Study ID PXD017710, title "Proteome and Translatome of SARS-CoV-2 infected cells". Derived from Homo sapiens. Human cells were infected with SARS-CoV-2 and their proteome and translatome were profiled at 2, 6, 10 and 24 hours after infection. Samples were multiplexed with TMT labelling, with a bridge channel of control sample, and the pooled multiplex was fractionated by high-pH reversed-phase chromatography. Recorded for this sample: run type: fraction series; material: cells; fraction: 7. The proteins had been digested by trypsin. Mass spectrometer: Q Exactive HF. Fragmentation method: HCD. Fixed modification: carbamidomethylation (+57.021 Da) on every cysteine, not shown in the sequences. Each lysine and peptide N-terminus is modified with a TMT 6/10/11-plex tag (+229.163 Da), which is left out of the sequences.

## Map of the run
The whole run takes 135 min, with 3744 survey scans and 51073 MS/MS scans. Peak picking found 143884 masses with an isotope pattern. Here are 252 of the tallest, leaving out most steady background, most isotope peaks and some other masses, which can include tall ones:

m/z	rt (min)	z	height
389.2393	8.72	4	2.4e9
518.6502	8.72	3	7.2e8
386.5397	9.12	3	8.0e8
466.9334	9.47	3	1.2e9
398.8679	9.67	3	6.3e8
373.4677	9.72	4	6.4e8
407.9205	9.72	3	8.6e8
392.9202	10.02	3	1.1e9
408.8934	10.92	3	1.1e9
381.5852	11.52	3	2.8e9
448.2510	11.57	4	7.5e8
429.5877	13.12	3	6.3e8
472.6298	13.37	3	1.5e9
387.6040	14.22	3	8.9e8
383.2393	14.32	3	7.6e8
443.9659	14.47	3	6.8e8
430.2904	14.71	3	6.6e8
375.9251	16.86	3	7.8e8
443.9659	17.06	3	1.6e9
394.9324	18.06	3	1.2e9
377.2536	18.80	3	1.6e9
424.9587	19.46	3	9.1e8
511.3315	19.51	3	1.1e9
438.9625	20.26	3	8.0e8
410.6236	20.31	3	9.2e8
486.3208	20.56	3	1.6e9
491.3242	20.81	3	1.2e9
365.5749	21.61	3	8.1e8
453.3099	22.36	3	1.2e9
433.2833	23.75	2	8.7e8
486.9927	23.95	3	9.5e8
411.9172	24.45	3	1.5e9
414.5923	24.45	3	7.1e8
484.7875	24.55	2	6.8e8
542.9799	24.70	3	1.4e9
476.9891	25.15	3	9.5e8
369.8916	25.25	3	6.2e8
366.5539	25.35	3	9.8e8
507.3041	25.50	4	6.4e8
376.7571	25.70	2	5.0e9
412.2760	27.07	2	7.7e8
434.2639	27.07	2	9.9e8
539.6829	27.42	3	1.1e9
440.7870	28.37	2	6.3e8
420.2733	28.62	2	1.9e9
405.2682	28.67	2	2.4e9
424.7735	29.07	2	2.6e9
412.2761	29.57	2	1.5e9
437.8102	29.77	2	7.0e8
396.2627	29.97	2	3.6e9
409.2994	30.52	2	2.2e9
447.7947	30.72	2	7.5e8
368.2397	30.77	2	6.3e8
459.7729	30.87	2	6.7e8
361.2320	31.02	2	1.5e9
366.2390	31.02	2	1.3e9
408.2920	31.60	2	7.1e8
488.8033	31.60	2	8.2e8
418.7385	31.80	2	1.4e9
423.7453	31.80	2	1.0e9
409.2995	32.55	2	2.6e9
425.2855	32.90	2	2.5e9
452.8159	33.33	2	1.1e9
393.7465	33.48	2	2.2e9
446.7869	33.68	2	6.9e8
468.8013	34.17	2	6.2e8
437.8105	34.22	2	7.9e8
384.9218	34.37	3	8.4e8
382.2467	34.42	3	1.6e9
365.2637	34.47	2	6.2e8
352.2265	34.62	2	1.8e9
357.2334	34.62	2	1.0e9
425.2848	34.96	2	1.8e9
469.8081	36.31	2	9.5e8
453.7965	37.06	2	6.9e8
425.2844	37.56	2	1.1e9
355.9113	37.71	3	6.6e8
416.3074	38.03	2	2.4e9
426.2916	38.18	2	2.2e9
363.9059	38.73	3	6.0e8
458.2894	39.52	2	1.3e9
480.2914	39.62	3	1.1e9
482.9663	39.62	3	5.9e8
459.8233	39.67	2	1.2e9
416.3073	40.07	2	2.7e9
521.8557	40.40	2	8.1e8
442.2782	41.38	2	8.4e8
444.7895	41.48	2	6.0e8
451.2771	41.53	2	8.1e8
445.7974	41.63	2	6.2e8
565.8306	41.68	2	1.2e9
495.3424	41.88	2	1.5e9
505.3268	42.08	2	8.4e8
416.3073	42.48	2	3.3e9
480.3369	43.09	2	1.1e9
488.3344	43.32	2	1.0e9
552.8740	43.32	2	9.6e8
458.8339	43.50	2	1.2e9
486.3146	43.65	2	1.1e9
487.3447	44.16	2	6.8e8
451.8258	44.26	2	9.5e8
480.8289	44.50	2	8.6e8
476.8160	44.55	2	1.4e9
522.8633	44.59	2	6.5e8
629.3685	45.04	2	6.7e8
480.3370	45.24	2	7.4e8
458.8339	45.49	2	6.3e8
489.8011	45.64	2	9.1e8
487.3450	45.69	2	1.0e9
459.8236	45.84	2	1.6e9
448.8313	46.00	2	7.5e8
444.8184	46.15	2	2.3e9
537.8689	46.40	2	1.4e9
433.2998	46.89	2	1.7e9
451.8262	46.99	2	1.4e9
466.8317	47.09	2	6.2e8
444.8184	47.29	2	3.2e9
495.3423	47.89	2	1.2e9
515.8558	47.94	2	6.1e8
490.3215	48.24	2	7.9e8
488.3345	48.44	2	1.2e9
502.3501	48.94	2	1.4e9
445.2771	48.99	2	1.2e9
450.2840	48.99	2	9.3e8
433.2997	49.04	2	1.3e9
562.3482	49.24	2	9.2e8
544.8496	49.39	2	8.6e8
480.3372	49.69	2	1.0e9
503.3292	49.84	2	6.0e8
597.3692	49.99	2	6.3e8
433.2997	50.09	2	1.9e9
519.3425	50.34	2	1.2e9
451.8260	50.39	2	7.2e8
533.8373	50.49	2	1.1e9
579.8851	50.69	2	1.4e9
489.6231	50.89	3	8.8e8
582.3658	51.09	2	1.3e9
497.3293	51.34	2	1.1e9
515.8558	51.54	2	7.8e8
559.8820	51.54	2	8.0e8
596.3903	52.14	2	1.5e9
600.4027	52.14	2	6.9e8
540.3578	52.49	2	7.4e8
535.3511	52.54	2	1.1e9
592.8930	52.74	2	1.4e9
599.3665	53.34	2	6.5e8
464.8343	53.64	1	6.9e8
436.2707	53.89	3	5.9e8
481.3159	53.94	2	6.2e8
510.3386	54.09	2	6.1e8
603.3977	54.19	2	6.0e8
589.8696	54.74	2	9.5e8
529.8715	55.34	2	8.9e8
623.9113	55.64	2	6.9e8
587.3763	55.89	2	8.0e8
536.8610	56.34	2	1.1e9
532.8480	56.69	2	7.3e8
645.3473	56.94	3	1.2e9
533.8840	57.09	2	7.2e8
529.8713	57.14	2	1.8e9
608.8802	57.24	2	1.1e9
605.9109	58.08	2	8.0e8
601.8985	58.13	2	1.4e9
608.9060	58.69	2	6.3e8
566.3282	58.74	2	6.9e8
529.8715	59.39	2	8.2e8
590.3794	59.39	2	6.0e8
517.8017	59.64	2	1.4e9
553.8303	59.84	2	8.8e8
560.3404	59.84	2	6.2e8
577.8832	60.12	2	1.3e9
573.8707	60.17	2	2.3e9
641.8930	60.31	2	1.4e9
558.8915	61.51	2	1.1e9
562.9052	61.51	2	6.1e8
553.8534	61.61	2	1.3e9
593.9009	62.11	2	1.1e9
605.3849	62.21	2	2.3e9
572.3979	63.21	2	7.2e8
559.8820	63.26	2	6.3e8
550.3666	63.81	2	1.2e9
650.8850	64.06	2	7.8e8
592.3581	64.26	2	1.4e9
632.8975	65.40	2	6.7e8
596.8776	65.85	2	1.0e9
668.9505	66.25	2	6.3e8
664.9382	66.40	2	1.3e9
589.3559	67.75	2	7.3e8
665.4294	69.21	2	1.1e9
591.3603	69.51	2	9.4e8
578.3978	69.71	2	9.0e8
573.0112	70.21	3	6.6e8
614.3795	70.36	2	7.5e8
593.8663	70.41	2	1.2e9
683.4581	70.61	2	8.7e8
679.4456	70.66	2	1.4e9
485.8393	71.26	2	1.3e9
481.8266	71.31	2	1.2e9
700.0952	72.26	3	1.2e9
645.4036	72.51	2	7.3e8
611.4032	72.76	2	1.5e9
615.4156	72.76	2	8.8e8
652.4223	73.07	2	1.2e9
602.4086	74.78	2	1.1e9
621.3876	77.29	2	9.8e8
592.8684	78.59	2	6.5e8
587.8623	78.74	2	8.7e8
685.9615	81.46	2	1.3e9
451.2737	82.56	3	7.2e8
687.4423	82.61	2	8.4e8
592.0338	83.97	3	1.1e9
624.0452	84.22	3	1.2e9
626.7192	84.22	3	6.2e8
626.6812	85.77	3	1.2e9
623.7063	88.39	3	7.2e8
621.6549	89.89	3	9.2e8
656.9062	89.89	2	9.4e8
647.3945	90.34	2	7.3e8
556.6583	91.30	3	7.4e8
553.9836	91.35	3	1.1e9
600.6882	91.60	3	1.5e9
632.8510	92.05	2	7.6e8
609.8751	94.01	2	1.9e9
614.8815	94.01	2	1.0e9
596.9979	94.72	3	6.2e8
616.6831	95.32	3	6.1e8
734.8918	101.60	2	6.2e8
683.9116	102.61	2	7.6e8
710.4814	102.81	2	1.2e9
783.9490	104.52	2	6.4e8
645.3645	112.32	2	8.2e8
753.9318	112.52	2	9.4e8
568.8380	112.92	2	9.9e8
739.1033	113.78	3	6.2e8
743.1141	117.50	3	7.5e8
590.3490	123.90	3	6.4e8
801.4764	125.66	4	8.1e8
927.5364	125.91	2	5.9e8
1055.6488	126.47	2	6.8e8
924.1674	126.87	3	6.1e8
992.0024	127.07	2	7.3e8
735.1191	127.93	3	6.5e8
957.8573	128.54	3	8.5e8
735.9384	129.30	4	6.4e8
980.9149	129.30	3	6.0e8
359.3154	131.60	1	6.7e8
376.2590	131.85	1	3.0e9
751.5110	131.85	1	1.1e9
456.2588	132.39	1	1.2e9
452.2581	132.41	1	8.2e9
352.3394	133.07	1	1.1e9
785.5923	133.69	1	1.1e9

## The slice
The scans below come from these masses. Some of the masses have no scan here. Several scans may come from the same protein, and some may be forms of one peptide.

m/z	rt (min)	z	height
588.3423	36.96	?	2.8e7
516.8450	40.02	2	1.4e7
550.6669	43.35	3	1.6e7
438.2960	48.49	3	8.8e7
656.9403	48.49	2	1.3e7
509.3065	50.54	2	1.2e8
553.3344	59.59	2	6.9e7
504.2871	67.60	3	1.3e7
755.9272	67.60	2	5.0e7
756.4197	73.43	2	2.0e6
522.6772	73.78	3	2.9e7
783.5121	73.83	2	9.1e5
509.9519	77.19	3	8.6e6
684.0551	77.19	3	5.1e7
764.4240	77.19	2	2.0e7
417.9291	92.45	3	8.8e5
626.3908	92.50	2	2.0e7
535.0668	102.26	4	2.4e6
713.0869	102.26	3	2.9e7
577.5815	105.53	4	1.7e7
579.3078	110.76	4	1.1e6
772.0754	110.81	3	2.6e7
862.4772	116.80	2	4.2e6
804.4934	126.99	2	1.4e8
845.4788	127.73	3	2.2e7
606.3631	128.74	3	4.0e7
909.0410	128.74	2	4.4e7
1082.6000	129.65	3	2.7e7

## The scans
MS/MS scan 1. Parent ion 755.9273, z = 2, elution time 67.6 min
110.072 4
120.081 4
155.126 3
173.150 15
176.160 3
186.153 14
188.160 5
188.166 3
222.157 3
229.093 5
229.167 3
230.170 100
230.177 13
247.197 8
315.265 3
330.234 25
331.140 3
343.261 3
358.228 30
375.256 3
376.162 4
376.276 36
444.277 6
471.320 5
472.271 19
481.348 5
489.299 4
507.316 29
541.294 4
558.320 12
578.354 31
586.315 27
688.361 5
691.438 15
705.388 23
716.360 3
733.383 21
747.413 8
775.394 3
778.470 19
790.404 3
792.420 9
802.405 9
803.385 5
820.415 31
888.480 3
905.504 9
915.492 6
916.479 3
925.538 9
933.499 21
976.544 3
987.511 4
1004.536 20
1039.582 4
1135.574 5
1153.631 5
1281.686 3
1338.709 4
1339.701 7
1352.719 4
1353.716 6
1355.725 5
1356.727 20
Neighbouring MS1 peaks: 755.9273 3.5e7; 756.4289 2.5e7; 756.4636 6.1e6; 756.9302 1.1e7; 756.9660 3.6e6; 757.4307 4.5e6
Ranked matches:
  QNNFSLAMK (prob. 99%)
Identified fragments:
mz,ion
230.170,tag ion
376.276,y1
820.415,b5
578.354,y3
358.228,b1
507.316,y2
586.315,b3
330.234,a1
705.388,a4
933.499,b6
733.383,b4
1004.536,b7
472.271,b2
778.470,y5
691.438,y4
558.320,a3
925.538,y6
905.504,a6
792.420,a5
802.405,b5-18
747.413,prec-17^2
444.277,a2
915.492,b6-18
229.093,int NN
1153.631,y8
803.385,b5-17
1135.574,b8
120.081,immonium F
1039.582,y7
376.162,int NNF
987.511,b7-17
976.544,a7
716.360,b4-17
916.479,b6-17

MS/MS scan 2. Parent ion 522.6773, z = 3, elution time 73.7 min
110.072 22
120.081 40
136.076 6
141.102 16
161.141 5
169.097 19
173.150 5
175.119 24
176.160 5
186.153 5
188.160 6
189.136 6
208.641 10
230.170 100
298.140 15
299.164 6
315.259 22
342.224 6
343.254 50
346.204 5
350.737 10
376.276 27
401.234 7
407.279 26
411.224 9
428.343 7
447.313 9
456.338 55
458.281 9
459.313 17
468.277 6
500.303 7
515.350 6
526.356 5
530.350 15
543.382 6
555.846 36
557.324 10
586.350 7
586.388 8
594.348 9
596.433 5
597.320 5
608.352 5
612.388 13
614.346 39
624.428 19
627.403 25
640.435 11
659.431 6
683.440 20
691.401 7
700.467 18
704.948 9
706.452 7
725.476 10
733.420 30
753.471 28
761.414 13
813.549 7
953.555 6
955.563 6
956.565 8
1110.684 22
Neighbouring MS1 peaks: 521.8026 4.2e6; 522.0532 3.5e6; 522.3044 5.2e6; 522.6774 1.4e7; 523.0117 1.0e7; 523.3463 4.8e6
Ranked matches:
  LLPAELPAKR (prob. 99%)
Identified fragments:
mz,ion
230.170,tag ion
456.338,b2
343.254,b1
555.846,y8^2
753.471,b5
407.279,y5^2
175.119,y1
1110.684,y8
315.259,a1
683.440,y4-17
624.428,b4
700.467,y4
298.140,int PAE
612.388,y9^2
350.737,y4^2
725.476,a5
411.224,int LPAE
586.388,y3-17
813.549,y5
428.343,a2
342.224,y4-17^2
515.350,y2-17
526.356,int PAK
596.433,a4

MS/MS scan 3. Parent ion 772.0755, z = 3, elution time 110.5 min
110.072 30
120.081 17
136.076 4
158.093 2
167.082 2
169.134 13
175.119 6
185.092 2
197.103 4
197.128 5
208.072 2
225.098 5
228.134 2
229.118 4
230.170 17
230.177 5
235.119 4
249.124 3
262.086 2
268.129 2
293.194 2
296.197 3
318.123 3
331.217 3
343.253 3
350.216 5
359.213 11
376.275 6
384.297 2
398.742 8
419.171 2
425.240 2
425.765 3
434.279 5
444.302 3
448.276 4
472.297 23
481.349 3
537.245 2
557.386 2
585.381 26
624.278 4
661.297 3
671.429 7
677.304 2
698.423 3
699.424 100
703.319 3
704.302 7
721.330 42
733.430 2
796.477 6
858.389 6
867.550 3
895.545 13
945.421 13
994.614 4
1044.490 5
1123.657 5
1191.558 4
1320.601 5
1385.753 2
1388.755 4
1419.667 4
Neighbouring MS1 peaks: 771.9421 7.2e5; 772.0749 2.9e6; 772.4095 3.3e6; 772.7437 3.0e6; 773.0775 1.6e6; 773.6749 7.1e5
Ranked matches:
  ELLNPVVEFVSHPSTTCR (prob. 99%)
Identified fragments:
mz,ion
699.424,b4
721.330,y6
110.072,immonium H
585.381,b3
472.297,b2
120.081,immonium F
230.170,tag ion
945.421,y8
895.545,b6
169.134,int PV-28
359.213,b1
671.429,a4
704.302,y6-17
858.389,y7
175.119,y1
796.477,b5
1123.657,b8
1044.490,y9
225.098,int SH
1320.601,y11
197.128,int PV
229.118,int VE
235.119,int HP
1191.558,y10
624.278,y5
1419.667,y12
197.103,int SH-28
994.614,b7
444.302,a2
867.550,a6
318.123,y2-17
296.197,int PVV
703.319,y6-18
331.217,a1
557.386,a3
537.245,y4
185.092,int PS
167.082,int PS-18
228.134,int LN
158.093,y1-17
262.086,int TC
419.171,y3-17
425.240,int PVVE

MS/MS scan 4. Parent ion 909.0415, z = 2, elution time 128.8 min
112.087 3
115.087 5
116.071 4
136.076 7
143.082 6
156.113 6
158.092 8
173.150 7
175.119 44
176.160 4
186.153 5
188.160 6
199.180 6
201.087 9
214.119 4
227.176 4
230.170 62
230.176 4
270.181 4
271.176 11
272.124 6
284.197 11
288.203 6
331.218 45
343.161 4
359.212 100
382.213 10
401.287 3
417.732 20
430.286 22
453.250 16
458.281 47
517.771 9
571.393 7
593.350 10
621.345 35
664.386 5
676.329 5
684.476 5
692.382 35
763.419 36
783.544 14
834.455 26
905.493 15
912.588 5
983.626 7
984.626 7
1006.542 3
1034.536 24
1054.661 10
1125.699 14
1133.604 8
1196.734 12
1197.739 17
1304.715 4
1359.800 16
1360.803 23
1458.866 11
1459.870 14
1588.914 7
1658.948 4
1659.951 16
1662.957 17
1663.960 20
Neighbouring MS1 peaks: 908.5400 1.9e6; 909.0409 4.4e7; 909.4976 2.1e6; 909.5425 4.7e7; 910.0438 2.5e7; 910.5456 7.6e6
Ranked matches:
  EVYAAAAEVLGLILR (prob. 99%)
Identified fragments:
mz,ion
359.212,b1
230.170,tag ion
458.281,b2
331.218,a1
175.119,y1
763.419,b5
621.345,b3
692.382,b4
834.455,b6
1034.536,b8
1360.803,y13+i
430.286,a2
1197.739,y12+i
1359.800,y13
905.493,b7
783.544,y7
1459.870,y14+i
1125.699,y11
1196.734,y12
271.176,y2-17
1458.866,y14
284.197,int LGL
1054.661,y10
593.350,a3
201.087,int AE
1133.604,b9
158.092,y1-17
136.076,immonium Y
571.393,y5
984.626,y9+i
983.626,y9
199.180,int LI-28
272.124,int AAE
288.203,y2
143.082,int AA
664.386,a4
684.476,y6
115.087,int AA-28
912.588,y8
270.181,int VLG
343.161,int AAAE
214.119,int AAA
227.176,int LI
401.287,y3
112.087,immonium R-17
1006.542,a8

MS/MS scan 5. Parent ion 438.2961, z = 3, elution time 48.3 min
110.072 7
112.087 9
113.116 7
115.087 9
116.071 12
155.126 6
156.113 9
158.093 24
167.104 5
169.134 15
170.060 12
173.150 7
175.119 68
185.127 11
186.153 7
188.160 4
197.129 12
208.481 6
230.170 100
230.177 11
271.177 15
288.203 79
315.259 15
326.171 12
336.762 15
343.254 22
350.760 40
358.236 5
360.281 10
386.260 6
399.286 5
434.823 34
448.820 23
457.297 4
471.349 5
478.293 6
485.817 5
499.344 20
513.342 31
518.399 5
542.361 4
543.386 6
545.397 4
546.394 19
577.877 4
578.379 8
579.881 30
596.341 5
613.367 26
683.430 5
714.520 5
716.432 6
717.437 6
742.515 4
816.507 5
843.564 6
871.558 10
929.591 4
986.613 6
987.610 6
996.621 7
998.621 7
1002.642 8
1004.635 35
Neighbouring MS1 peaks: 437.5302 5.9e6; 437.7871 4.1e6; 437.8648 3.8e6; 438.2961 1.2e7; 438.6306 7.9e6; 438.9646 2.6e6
Ranked matches:
  LKPVELR (prob. 99%)
Identified fragments:
mz,ion
230.170,tag ion
288.203,y2
175.119,y1
350.760,b2^2
513.342,b5^2
613.367,y5
158.093,y1-17
448.820,b4^2
343.254,b1
315.259,a1
271.177,y2-17
326.171,int PVE
112.087,immonium R-17
683.430,int KPVE
399.286,b3^2
485.817,y6^2
596.341,y5-17

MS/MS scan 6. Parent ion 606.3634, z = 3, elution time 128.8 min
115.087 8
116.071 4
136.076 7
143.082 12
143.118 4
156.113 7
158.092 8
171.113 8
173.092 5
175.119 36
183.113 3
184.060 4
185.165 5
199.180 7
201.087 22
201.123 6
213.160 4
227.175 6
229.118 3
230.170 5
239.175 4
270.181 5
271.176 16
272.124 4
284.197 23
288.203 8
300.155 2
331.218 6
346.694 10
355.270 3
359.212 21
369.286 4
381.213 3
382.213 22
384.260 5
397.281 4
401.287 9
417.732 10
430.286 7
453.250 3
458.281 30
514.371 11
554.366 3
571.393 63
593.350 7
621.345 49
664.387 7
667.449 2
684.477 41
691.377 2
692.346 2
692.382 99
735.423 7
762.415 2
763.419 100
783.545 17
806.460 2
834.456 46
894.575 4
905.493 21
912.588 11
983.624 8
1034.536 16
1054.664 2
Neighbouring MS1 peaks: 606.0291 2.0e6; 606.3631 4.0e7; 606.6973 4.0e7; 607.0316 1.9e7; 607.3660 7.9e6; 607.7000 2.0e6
The same neutral mass as scan 4, in a different charge state and at about the same time. Shared peaks include scan 4's y2, y3, y5, y6, y7, y8, y9 and y10.
Ranked matches:
  EVYAAAAEVLGLILR (prob. 99%)
Identified fragments:
mz,ion
763.419,b5
692.382,b4
571.393,y5
621.345,b3
834.456,b6
684.477,y6
175.119,y1
458.281,b2
284.197,int LGL
201.087,int AE
905.493,b7
359.212,b1
783.545,y7
1034.536,b8
271.176,y2-17
143.082,int AA
514.371,y4
912.588,y8
401.287,y3
158.092,y1-17
288.203,y2
983.624,y9
171.113,int LG
115.087,int AA-28
735.423,a5
593.350,a3
136.076,immonium Y
664.387,a4
430.286,a2
199.180,int LI-28
201.123,int EV-28
227.175,int LI
331.218,a1
384.260,y3-17
173.092,int AE-28
185.165,int VL-28
230.170,tag ion
270.181,int VLG
272.124,int AAE
397.281,int LGLI
143.118,int LG-28
213.160,int VL
894.575,y8-18
229.118,int EV
554.366,y5-17
300.155,int AEV
1054.664,y10
806.460,a6
667.449,y6-17

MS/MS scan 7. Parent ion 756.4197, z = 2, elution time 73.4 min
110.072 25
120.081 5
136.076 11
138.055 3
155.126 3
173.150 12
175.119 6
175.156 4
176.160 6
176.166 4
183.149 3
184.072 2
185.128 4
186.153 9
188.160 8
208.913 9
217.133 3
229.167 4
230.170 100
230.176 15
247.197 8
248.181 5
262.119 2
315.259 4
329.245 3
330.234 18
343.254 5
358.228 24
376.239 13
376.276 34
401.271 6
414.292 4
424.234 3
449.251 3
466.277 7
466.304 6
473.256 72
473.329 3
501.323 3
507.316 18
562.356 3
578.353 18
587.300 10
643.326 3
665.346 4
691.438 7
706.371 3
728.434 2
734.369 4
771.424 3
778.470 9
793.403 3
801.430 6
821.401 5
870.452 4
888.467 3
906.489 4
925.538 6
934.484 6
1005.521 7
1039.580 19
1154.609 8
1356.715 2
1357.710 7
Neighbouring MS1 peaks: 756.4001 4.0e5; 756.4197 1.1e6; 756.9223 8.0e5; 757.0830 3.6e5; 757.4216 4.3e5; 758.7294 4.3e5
Against scan 1, this peptide measures about 0.98 Da heavier. Shared peaks include scan 1's b1, y1, y2, y3, y4, y5, y6 and y7. Moved by the same mass: that scan's b2 to 473.256, b3 to 587.300, b4 to 734.369, b5 to 821.401, b6 to 934.484.
Ranked matches:
  QN[Deamidated]NFSLAMK (prob. 99%)
Identified fragments:
mz,ion
230.170,tag ion
473.256,b2
376.276,y1
358.228,b1
1039.580,y7
330.234,a1
507.316,y2
578.353,y3
587.300,b3
778.470,y5
1154.609,y8
691.438,y4
1005.521,b7
934.484,b6
925.538,y6
821.401,b5
120.081,immonium F
185.128,int LA
906.489,a6
734.369,b4
706.371,a4
793.403,a5
262.119,int NF

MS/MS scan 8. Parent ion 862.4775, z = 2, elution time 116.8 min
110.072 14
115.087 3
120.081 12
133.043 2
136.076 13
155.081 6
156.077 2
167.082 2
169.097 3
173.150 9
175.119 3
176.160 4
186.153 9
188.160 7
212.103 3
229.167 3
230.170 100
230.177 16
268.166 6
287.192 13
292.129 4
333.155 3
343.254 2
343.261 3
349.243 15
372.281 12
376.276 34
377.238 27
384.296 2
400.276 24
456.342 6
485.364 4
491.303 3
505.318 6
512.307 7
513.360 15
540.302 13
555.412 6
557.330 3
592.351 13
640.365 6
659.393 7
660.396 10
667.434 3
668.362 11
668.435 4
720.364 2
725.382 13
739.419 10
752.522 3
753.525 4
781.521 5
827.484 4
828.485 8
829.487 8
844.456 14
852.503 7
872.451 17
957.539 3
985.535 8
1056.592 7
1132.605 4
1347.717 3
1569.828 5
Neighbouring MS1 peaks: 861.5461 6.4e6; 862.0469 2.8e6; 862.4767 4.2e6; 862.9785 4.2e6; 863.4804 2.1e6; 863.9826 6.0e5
Ranked matches:
  FYQGFLFSEK (prob. 99%)
Identified fragments:
mz,ion
230.170,tag ion
376.276,y1
377.238,b1
872.451,b5
349.243,a1
844.456,a5
592.351,y3
540.302,b2
725.382,b4
136.076,immonium Y
120.081,immonium F
668.362,b3
739.419,y4
985.535,b6
852.503,y5
512.307,a2
1056.592,y7
505.318,y2
640.365,a3
1132.605,b7
333.155,int QGF
1347.717,y9
957.539,a6

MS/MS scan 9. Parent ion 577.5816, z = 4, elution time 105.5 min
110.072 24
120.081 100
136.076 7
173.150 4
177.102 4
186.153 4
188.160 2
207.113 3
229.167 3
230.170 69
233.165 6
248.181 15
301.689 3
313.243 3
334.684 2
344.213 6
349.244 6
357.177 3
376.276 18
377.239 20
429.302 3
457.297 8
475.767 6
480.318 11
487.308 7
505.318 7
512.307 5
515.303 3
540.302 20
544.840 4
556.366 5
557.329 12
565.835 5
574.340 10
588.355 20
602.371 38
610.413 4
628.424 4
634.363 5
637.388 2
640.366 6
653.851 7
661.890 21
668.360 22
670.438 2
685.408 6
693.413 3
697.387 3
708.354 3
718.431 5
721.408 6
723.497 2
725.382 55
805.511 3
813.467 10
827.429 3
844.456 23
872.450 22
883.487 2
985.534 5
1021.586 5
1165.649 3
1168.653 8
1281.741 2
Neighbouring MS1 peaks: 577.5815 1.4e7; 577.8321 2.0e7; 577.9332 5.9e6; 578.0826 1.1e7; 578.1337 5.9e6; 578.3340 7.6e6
Relative to scan 8, the neutral mass is about 583.36 Da heavier. The peaks in common include scan 8's b1, b2, b3, b4, b5, b6, y1 and y2.
Ranked matches:
  FYQGFLFSEKPEK (prob. 99%)
Identified fragments:
mz,ion
120.081,immonium F
230.170,tag ion
725.382,b4
602.371,y3
844.456,a5
872.450,b5
668.360,b3
661.890,y7^2
540.302,b2
588.355,y6^2
377.239,b1
376.276,y1
480.318,y4^2
574.340,int SEK
136.076,immonium Y
487.308,y2-18
505.318,y2
721.408,int FSEK
640.366,a3
349.244,a1
718.431,y8^2
512.307,a2
985.534,b6
544.840,y5^2
301.689,y3^2
697.387,a4
708.354,b4-17

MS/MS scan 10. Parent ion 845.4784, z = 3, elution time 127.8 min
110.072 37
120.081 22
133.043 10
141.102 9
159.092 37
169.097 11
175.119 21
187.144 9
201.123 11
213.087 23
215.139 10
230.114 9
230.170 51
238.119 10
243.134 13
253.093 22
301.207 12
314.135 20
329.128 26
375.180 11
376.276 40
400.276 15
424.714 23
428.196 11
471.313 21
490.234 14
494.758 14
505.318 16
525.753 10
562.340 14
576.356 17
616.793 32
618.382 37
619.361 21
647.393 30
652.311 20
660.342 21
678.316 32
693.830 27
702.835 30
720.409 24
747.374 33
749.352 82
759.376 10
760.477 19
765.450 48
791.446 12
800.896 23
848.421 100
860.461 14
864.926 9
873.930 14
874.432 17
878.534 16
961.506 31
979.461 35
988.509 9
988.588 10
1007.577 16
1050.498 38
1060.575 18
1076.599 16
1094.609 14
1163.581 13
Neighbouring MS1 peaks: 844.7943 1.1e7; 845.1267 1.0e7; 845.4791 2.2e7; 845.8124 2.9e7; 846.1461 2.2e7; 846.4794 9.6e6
Ranked matches:
  AVAFFLESIAMHDIIAAEK (prob. 99%)
Identified fragments:
mz,ion
230.170,tag ion
765.450,b5
376.276,y1
110.072,immonium H
618.382,b4
647.393,y4
120.081,immonium F
471.313,b3
760.477,y5
576.356,y3
1076.599,b8-18
1007.577,b7
878.534,b6
505.318,y2
400.276,b2
1094.609,b8
301.207,b1
988.588,y7

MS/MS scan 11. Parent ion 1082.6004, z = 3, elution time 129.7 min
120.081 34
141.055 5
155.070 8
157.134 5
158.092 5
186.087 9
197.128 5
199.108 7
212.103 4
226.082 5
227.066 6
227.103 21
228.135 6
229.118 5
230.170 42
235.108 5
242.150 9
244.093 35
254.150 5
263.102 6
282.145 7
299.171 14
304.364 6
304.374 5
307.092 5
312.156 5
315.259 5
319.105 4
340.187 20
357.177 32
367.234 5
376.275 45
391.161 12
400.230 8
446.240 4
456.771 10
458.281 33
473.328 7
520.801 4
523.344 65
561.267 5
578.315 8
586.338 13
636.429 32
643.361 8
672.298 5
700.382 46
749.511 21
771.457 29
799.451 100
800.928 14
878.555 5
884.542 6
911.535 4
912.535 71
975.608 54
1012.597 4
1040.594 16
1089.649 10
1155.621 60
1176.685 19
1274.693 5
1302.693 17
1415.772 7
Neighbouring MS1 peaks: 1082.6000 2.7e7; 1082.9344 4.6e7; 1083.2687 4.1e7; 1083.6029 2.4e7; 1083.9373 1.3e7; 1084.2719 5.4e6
Ranked matches:
  LDQGGVIQDFINALDQLSNPELLFK (prob. 99%)
Identified fragments:
mz,ion
799.451,b6
912.535,b7
523.344,y2
1155.621,b9
975.608,y6
700.382,b5
376.275,y1
230.170,tag ion
244.093,int DQ
120.081,immonium F
458.281,b2
357.177,int IQD
636.429,y3
771.457,a6
227.103,int PE
749.511,y4
340.187,int PEL
1176.685,y8
1302.693,b10
1040.594,b8
299.171,int INA
586.338,b3
391.161,int QDF
1089.649,y7
242.150,int IQ
186.087,int QG
643.361,b4
199.108,int PE-28
1415.772,b11
263.102,int DF
884.542,a7
228.135,int IN
229.118,int LD
315.259,a1
1274.693,a10
158.092,int QG-28
878.555,y5
235.108,int DF-28
212.103,int NP
446.240,int FINA
1012.597,a8

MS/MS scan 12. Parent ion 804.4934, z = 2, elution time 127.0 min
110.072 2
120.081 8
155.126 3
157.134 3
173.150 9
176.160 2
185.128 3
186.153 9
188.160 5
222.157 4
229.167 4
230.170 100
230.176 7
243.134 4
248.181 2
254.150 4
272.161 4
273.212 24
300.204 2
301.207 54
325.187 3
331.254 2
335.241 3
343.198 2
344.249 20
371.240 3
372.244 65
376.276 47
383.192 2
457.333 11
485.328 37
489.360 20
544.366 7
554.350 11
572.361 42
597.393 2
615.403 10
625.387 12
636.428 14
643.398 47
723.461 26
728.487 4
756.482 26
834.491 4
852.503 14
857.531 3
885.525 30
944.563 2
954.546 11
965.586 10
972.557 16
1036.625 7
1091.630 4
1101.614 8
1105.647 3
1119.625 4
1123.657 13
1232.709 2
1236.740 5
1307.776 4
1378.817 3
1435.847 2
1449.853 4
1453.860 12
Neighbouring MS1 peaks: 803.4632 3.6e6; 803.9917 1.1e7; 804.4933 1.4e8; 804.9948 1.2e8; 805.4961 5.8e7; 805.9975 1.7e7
Ranked matches:
  AALSALESFLK (prob. 99%)
Identified fragments:
mz,ion
230.170,tag ion
372.244,b2
301.207,b1
376.276,y1
643.398,b5
572.361,b4
485.328,b3
885.525,b7
723.461,y4
756.482,b6
273.212,a1
344.249,a2
489.360,y2
972.557,b8
636.428,y3
852.503,y5
1123.657,y8
625.387,b5-18
457.333,a3
554.350,b4-18
954.546,b8-18
615.403,a5
965.586,y6
1101.614,b9-18
120.081,immonium F
1036.625,y7
544.366,a4
1236.740,y9
1307.776,y10
728.487,a6
1091.630,a9
834.491,y5-18
243.134,int LE
272.161,int ALS
1119.625,b9
254.150,int ALS-18
857.531,a7
185.128,int AL
157.134,int AL-28
1105.647,y8-18
343.198,int ALSA
1232.709,b10
944.563,a8

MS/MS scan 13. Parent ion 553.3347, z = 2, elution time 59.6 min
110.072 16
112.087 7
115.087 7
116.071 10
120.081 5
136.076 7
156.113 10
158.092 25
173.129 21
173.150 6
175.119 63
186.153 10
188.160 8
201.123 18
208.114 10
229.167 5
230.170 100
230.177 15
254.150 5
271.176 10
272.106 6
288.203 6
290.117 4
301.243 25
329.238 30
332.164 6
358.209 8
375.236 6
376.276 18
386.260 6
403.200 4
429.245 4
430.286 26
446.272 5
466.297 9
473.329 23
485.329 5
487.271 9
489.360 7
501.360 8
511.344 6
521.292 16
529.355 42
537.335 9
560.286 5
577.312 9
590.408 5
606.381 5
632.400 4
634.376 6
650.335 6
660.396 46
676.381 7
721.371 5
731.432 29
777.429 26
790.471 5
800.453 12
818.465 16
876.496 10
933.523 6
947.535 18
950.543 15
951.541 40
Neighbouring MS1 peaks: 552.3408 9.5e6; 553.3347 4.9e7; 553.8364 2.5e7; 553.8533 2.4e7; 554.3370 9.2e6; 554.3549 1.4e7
Ranked matches:
  VTVMASLR (prob. 99%)
Identified fragments:
mz,ion
230.170,tag ion
175.119,y1
660.396,b4
529.355,b3
329.238,b1
731.432,b5
430.286,b2
777.429,y7
301.243,a1
158.092,y1-17
173.129,int TV-28
201.123,int TV
818.465,b6
800.453,b6-18
271.176,y2-17
577.312,y5
501.360,a3
358.209,y3-17
676.381,y6
112.087,immonium R-17
288.203,y2
375.236,y3
511.344,b3-18
272.106,int MAS-18
332.164,int TVM
446.272,y4
790.471,a6
560.286,y5-17
403.200,int TVMA
429.245,y4-17
632.400,a4
290.117,int MAS

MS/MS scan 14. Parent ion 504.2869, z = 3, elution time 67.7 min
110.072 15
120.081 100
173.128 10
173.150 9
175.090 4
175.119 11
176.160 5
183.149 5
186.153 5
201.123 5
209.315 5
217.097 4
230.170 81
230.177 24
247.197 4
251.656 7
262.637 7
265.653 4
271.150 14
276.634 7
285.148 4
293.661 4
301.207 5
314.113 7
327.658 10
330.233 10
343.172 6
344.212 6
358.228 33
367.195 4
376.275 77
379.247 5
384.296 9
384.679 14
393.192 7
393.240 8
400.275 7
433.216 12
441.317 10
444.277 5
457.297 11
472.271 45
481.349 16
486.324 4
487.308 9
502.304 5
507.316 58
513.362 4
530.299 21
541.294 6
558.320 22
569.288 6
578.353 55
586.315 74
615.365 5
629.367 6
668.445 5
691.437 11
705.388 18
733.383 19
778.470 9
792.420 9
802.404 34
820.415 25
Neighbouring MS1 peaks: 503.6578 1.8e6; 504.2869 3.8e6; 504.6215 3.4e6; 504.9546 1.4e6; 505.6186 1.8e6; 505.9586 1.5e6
The same neutral mass as scan 1, in a different charge state and at about the same time. Shared peaks include that scan's b3, b4, b5, y1, y2, y3, y4 and y5.
Ranked matches:
  QNNFSLAMK (prob. 99%)
Identified fragments:
mz,ion
120.081,immonium F
230.170,tag ion
376.275,y1
586.315,b3
507.316,y2
578.353,y3
472.271,b2
802.404,b5-18
358.228,b1
820.415,b5
558.320,a3
733.383,b4
705.388,a4
691.437,y4
173.128,int SL-28
330.233,a1
778.470,y5
792.420,a5
569.288,b3-17
201.123,int SL
444.277,a2

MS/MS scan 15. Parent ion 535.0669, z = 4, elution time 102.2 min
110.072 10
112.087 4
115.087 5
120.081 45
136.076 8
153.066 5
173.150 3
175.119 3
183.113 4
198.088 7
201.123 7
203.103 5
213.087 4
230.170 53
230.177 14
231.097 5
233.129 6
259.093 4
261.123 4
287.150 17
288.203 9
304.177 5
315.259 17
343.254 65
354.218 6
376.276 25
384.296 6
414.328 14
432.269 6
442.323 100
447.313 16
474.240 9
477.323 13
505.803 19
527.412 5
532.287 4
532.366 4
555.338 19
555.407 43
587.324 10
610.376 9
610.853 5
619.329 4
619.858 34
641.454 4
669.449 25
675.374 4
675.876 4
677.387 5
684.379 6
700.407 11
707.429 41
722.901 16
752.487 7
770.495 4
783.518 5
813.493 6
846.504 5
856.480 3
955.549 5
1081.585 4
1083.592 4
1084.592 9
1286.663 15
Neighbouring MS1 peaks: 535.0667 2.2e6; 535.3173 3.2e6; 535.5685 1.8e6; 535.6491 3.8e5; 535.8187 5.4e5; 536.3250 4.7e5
Ranked matches:
  LVINTEEVFRPYAK (prob. 99%)
Identified fragments:
mz,ion
442.323,b2
343.254,b1
230.170,tag ion
120.081,immonium F
555.407,b3
707.429,y4
619.858,y8^2
376.276,y1
669.449,b4
505.803,y6^2
555.338,y7^2
315.259,a1
447.313,y2
414.328,a2
610.376,y3
136.076,immonium Y
752.487,b5-18
354.218,y4^2
684.379,y9^2
432.269,y5^2
233.129,int PY-28
527.412,a3
610.853,y8-18^2
203.103,int TE-28
304.177,int FR
231.097,int TE
846.504,y5-17
675.876,y9-18^2+i
675.374,y9-18^2
259.093,int EE
261.123,int PY
213.087,int TE-18
532.287,int EVFR
112.087,immonium R-17
641.454,a4
770.495,b5

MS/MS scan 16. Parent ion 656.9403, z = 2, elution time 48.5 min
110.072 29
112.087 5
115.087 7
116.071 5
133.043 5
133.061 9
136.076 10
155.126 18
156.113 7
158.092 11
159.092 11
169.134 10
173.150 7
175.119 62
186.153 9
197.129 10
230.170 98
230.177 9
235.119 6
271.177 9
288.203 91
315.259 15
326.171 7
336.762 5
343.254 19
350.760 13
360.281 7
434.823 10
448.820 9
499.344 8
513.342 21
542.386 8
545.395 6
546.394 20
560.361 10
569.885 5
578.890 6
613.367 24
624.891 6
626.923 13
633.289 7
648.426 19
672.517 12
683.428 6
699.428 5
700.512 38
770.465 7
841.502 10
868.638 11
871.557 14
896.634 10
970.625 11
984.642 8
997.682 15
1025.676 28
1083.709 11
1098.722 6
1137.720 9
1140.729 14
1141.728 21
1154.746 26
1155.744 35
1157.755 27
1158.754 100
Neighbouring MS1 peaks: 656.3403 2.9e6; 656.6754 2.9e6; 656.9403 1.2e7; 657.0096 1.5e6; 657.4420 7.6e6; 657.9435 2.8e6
The same neutral mass as scan 5, at another charge and at about the same time. The peaks in common include scan 5's b1, b4^2, b5^2, y1, y2 and y5.
Ranked matches:
  LKPVELR (prob. 90%)
Identified fragments:
mz,ion
230.170,tag ion
288.203,y2
175.119,y1
700.512,b2
1025.676,b5
613.367,y5
513.342,b5^2
648.426,prec-17^2
343.254,b1
997.682,a5
315.259,a1
672.517,a2
158.092,y1-17
868.638,a4
970.625,y6
896.634,b4
271.177,y2-17
448.820,b4^2
326.171,int PVE
683.428,int KPVE
569.885,b6^2
112.087,immonium R-17

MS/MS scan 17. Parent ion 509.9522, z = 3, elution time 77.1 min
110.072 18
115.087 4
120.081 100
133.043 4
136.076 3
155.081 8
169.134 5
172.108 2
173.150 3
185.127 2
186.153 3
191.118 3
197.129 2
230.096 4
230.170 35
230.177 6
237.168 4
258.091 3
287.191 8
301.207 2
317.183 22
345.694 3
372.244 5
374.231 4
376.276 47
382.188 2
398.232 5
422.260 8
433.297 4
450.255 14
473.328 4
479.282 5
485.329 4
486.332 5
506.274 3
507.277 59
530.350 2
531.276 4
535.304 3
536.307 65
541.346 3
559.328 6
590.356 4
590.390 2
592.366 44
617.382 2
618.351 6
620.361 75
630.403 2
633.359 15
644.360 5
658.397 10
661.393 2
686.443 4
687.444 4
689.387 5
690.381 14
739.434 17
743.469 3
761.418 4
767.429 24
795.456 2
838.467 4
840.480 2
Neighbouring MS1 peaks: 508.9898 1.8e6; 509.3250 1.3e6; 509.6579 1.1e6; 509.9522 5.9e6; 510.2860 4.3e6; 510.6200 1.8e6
Ranked matches:
  GYGLFAGPCK (prob. 99%)
Identified fragments:
mz,ion
120.081,immonium F
620.361,b4
536.307,y2
507.277,b3
376.276,y1
592.366,a4
230.170,tag ion
767.429,b5
317.183,y3^2
739.434,a5
633.359,y3
450.255,b2
690.381,y4
155.081,int GP
422.260,a2
287.191,b1
479.282,a3
133.043,immonium C(cam)
838.467,b6
761.418,y5
230.096,int PC-28
136.076,immonium Y
345.694,y4^2
258.091,int PC

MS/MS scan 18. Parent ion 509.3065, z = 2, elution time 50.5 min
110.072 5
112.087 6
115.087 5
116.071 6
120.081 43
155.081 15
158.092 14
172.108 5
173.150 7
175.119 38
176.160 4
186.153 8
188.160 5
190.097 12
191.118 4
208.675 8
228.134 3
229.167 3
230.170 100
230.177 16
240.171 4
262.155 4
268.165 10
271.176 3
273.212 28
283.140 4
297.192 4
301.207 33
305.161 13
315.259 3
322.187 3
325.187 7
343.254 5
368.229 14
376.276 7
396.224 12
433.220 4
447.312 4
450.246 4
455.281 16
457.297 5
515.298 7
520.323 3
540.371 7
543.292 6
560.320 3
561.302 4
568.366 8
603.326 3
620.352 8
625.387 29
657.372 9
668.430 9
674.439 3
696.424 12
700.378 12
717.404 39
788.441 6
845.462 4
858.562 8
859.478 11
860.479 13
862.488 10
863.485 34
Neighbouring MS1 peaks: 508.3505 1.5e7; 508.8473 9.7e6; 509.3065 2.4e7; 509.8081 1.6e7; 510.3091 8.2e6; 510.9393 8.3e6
Ranked matches:
  APGLGAFR (prob. 99%)
Identified fragments:
mz,ion
230.170,tag ion
120.081,immonium F
717.404,y7
175.119,y1
301.207,b1
625.387,b5
273.212,a1
455.281,b3
155.081,int PG
158.092,y1-17
305.161,y2-17
696.424,b6
700.378,y7-17
396.224,int PGLGA
268.165,int PGL
668.430,a6
620.352,y6
568.366,b4
325.187,int PGLG
540.371,a4
112.087,immonium R-17
543.292,int PGLGAF
450.246,y4
433.220,y4-17
228.134,int GLG
322.187,y2
603.326,y6-17

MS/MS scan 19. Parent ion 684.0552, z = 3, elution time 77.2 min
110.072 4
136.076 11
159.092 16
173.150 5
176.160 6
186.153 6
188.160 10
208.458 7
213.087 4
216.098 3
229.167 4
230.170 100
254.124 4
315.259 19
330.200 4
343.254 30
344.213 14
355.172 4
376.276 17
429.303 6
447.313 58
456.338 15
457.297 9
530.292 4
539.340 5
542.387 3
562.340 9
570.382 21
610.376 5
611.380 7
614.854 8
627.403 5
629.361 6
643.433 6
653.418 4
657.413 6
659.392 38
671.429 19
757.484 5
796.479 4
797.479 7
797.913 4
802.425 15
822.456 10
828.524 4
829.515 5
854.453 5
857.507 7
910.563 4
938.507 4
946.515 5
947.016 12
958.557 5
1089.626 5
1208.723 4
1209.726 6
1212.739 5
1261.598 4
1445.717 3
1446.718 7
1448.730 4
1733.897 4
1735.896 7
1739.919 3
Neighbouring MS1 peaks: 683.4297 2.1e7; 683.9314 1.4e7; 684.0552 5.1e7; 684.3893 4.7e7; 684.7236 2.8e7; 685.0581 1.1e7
Ranked matches:
  LLNTWTNRYPDAK (prob. 99%)
Identified fragments:
mz,ion
230.170,tag ion
447.313,y2
659.392,y4
343.254,b1
570.382,b3
315.259,a1
671.429,b4
376.276,y1
159.092,immonium W
456.338,b2
802.425,b11^2
136.076,immonium Y
822.456,y5
562.340,y3
614.854,b8^2
857.507,b5
429.303,y2-18
643.433,a4
829.515,a5
854.453,y12^2
958.557,b6
653.418,b4-18
330.200,y4^2
213.087,int PD
797.913,y11^2
542.387,a3
216.098,int NT

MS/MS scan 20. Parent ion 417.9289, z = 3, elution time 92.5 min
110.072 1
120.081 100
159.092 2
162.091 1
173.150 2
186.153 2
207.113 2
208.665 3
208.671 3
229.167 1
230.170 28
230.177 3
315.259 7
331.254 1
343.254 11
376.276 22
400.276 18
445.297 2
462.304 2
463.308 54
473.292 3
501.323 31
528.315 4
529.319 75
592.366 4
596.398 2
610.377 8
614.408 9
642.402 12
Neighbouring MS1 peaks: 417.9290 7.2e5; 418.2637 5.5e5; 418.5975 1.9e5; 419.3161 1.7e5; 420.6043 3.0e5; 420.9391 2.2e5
Ranked matches:
  IGELFSK (prob. 99%)
Identified fragments:
mz,ion
120.081,immonium F
529.319,b3
463.308,y2
501.323,a3
230.170,tag ion
376.276,y1
400.276,b2
642.402,b4
343.254,b1
614.408,a4
610.377,y3
315.259,a1
592.366,y3-18
445.297,y2-18

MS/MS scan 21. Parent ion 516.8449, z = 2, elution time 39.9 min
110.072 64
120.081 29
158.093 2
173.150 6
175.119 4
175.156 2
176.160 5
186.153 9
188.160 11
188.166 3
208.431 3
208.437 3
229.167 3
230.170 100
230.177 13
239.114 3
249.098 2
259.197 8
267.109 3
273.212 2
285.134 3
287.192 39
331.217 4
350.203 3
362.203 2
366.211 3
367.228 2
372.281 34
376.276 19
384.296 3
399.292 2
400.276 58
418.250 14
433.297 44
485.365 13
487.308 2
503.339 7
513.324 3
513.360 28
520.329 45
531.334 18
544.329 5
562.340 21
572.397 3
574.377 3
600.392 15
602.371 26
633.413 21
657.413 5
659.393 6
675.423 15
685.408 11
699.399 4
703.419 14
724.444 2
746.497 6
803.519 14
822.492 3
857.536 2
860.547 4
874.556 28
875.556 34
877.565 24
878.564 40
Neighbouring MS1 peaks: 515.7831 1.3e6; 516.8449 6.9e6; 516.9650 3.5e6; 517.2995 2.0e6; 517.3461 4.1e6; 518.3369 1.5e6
Ranked matches:
  GLLVFVR (prob. 80%)
Identified fragments:
mz,ion
230.170,tag ion
400.276,b2
520.329,y4
287.192,b1
372.281,a2
120.081,immonium F
513.360,b3
633.413,y5
485.365,a3
259.197,a1
746.497,y6
175.119,y1
158.093,y1-17

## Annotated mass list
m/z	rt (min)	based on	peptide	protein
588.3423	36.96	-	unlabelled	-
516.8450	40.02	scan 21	GLLVFVR (uncertain)	PRKDC (or a close relative), if the peptide is right
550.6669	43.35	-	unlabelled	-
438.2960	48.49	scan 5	LKPVELR	PRKDC (or a close relative)
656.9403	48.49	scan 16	LKPVELR	PRKDC (or a close relative)
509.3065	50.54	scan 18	APGLGAFR	PRKDC
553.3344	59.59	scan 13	VTVMASLR	PRKDC
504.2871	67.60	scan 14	QNNFSLAMK	PRKDC
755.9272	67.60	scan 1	QNNFSLAMK	PRKDC
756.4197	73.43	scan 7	QN[Deamidated]NFSLAMK	PRKDC
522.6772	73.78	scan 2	LLPAELPAKR	PRKDC
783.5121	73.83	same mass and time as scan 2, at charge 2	LLPAELPAKR	PRKDC
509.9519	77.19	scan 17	GYGLFAGPCK	PRKDC
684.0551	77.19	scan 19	LLNTWTNRYPDAK	PRKDC
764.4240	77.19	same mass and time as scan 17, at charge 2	GYGLFAGPCK	PRKDC
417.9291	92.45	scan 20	IGELFSK	PRKDC
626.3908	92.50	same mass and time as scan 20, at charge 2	IGELFSK	PRKDC
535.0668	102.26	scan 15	LVINTEEVFRPYAK	PRKDC
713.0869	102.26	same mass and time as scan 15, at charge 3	LVINTEEVFRPYAK	PRKDC
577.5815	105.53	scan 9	FYQGFLFSEKPEK	PRKDC
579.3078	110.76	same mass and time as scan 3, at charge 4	ELLNPVVEFVSHPSTTCR	PRKDC
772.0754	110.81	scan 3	ELLNPVVEFVSHPSTTCR	PRKDC
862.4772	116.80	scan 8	FYQGFLFSEK	PRKDC
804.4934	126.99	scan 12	AALSALESFLK	PRKDC
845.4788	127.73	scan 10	AVAFFLESIAMHDIIAAEK	PRKDC
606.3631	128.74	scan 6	EVYAAAAEVLGLILR	PRKDC
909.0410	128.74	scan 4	EVYAAAAEVLGLILR	PRKDC
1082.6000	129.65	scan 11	LDQGGVIQDFINALDQLSNPELLFK	PRKDC

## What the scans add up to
- Scans 1, 2, 3, 4, 5, 6, 7, 8, 9, 10, 11, 12, 13, 14, 15, 16, 17, 18, 19 and 20: 16 peptides of DNA-dependent protein kinase catalytic subunit (PRKDC, P78527). These scans cover residues 149-155, 311-321, 365-374, 1293-1311, 1961-1973, 2149-2162, 2314-2328, 2446-2470, 2900-2909, 3160-3172, 3249-3257, 3562-3586, 3622-3629 and 3726-3733 of its 4128 residues. 1 of the peptides could also come from a close relative. Scan 21 may belong here too.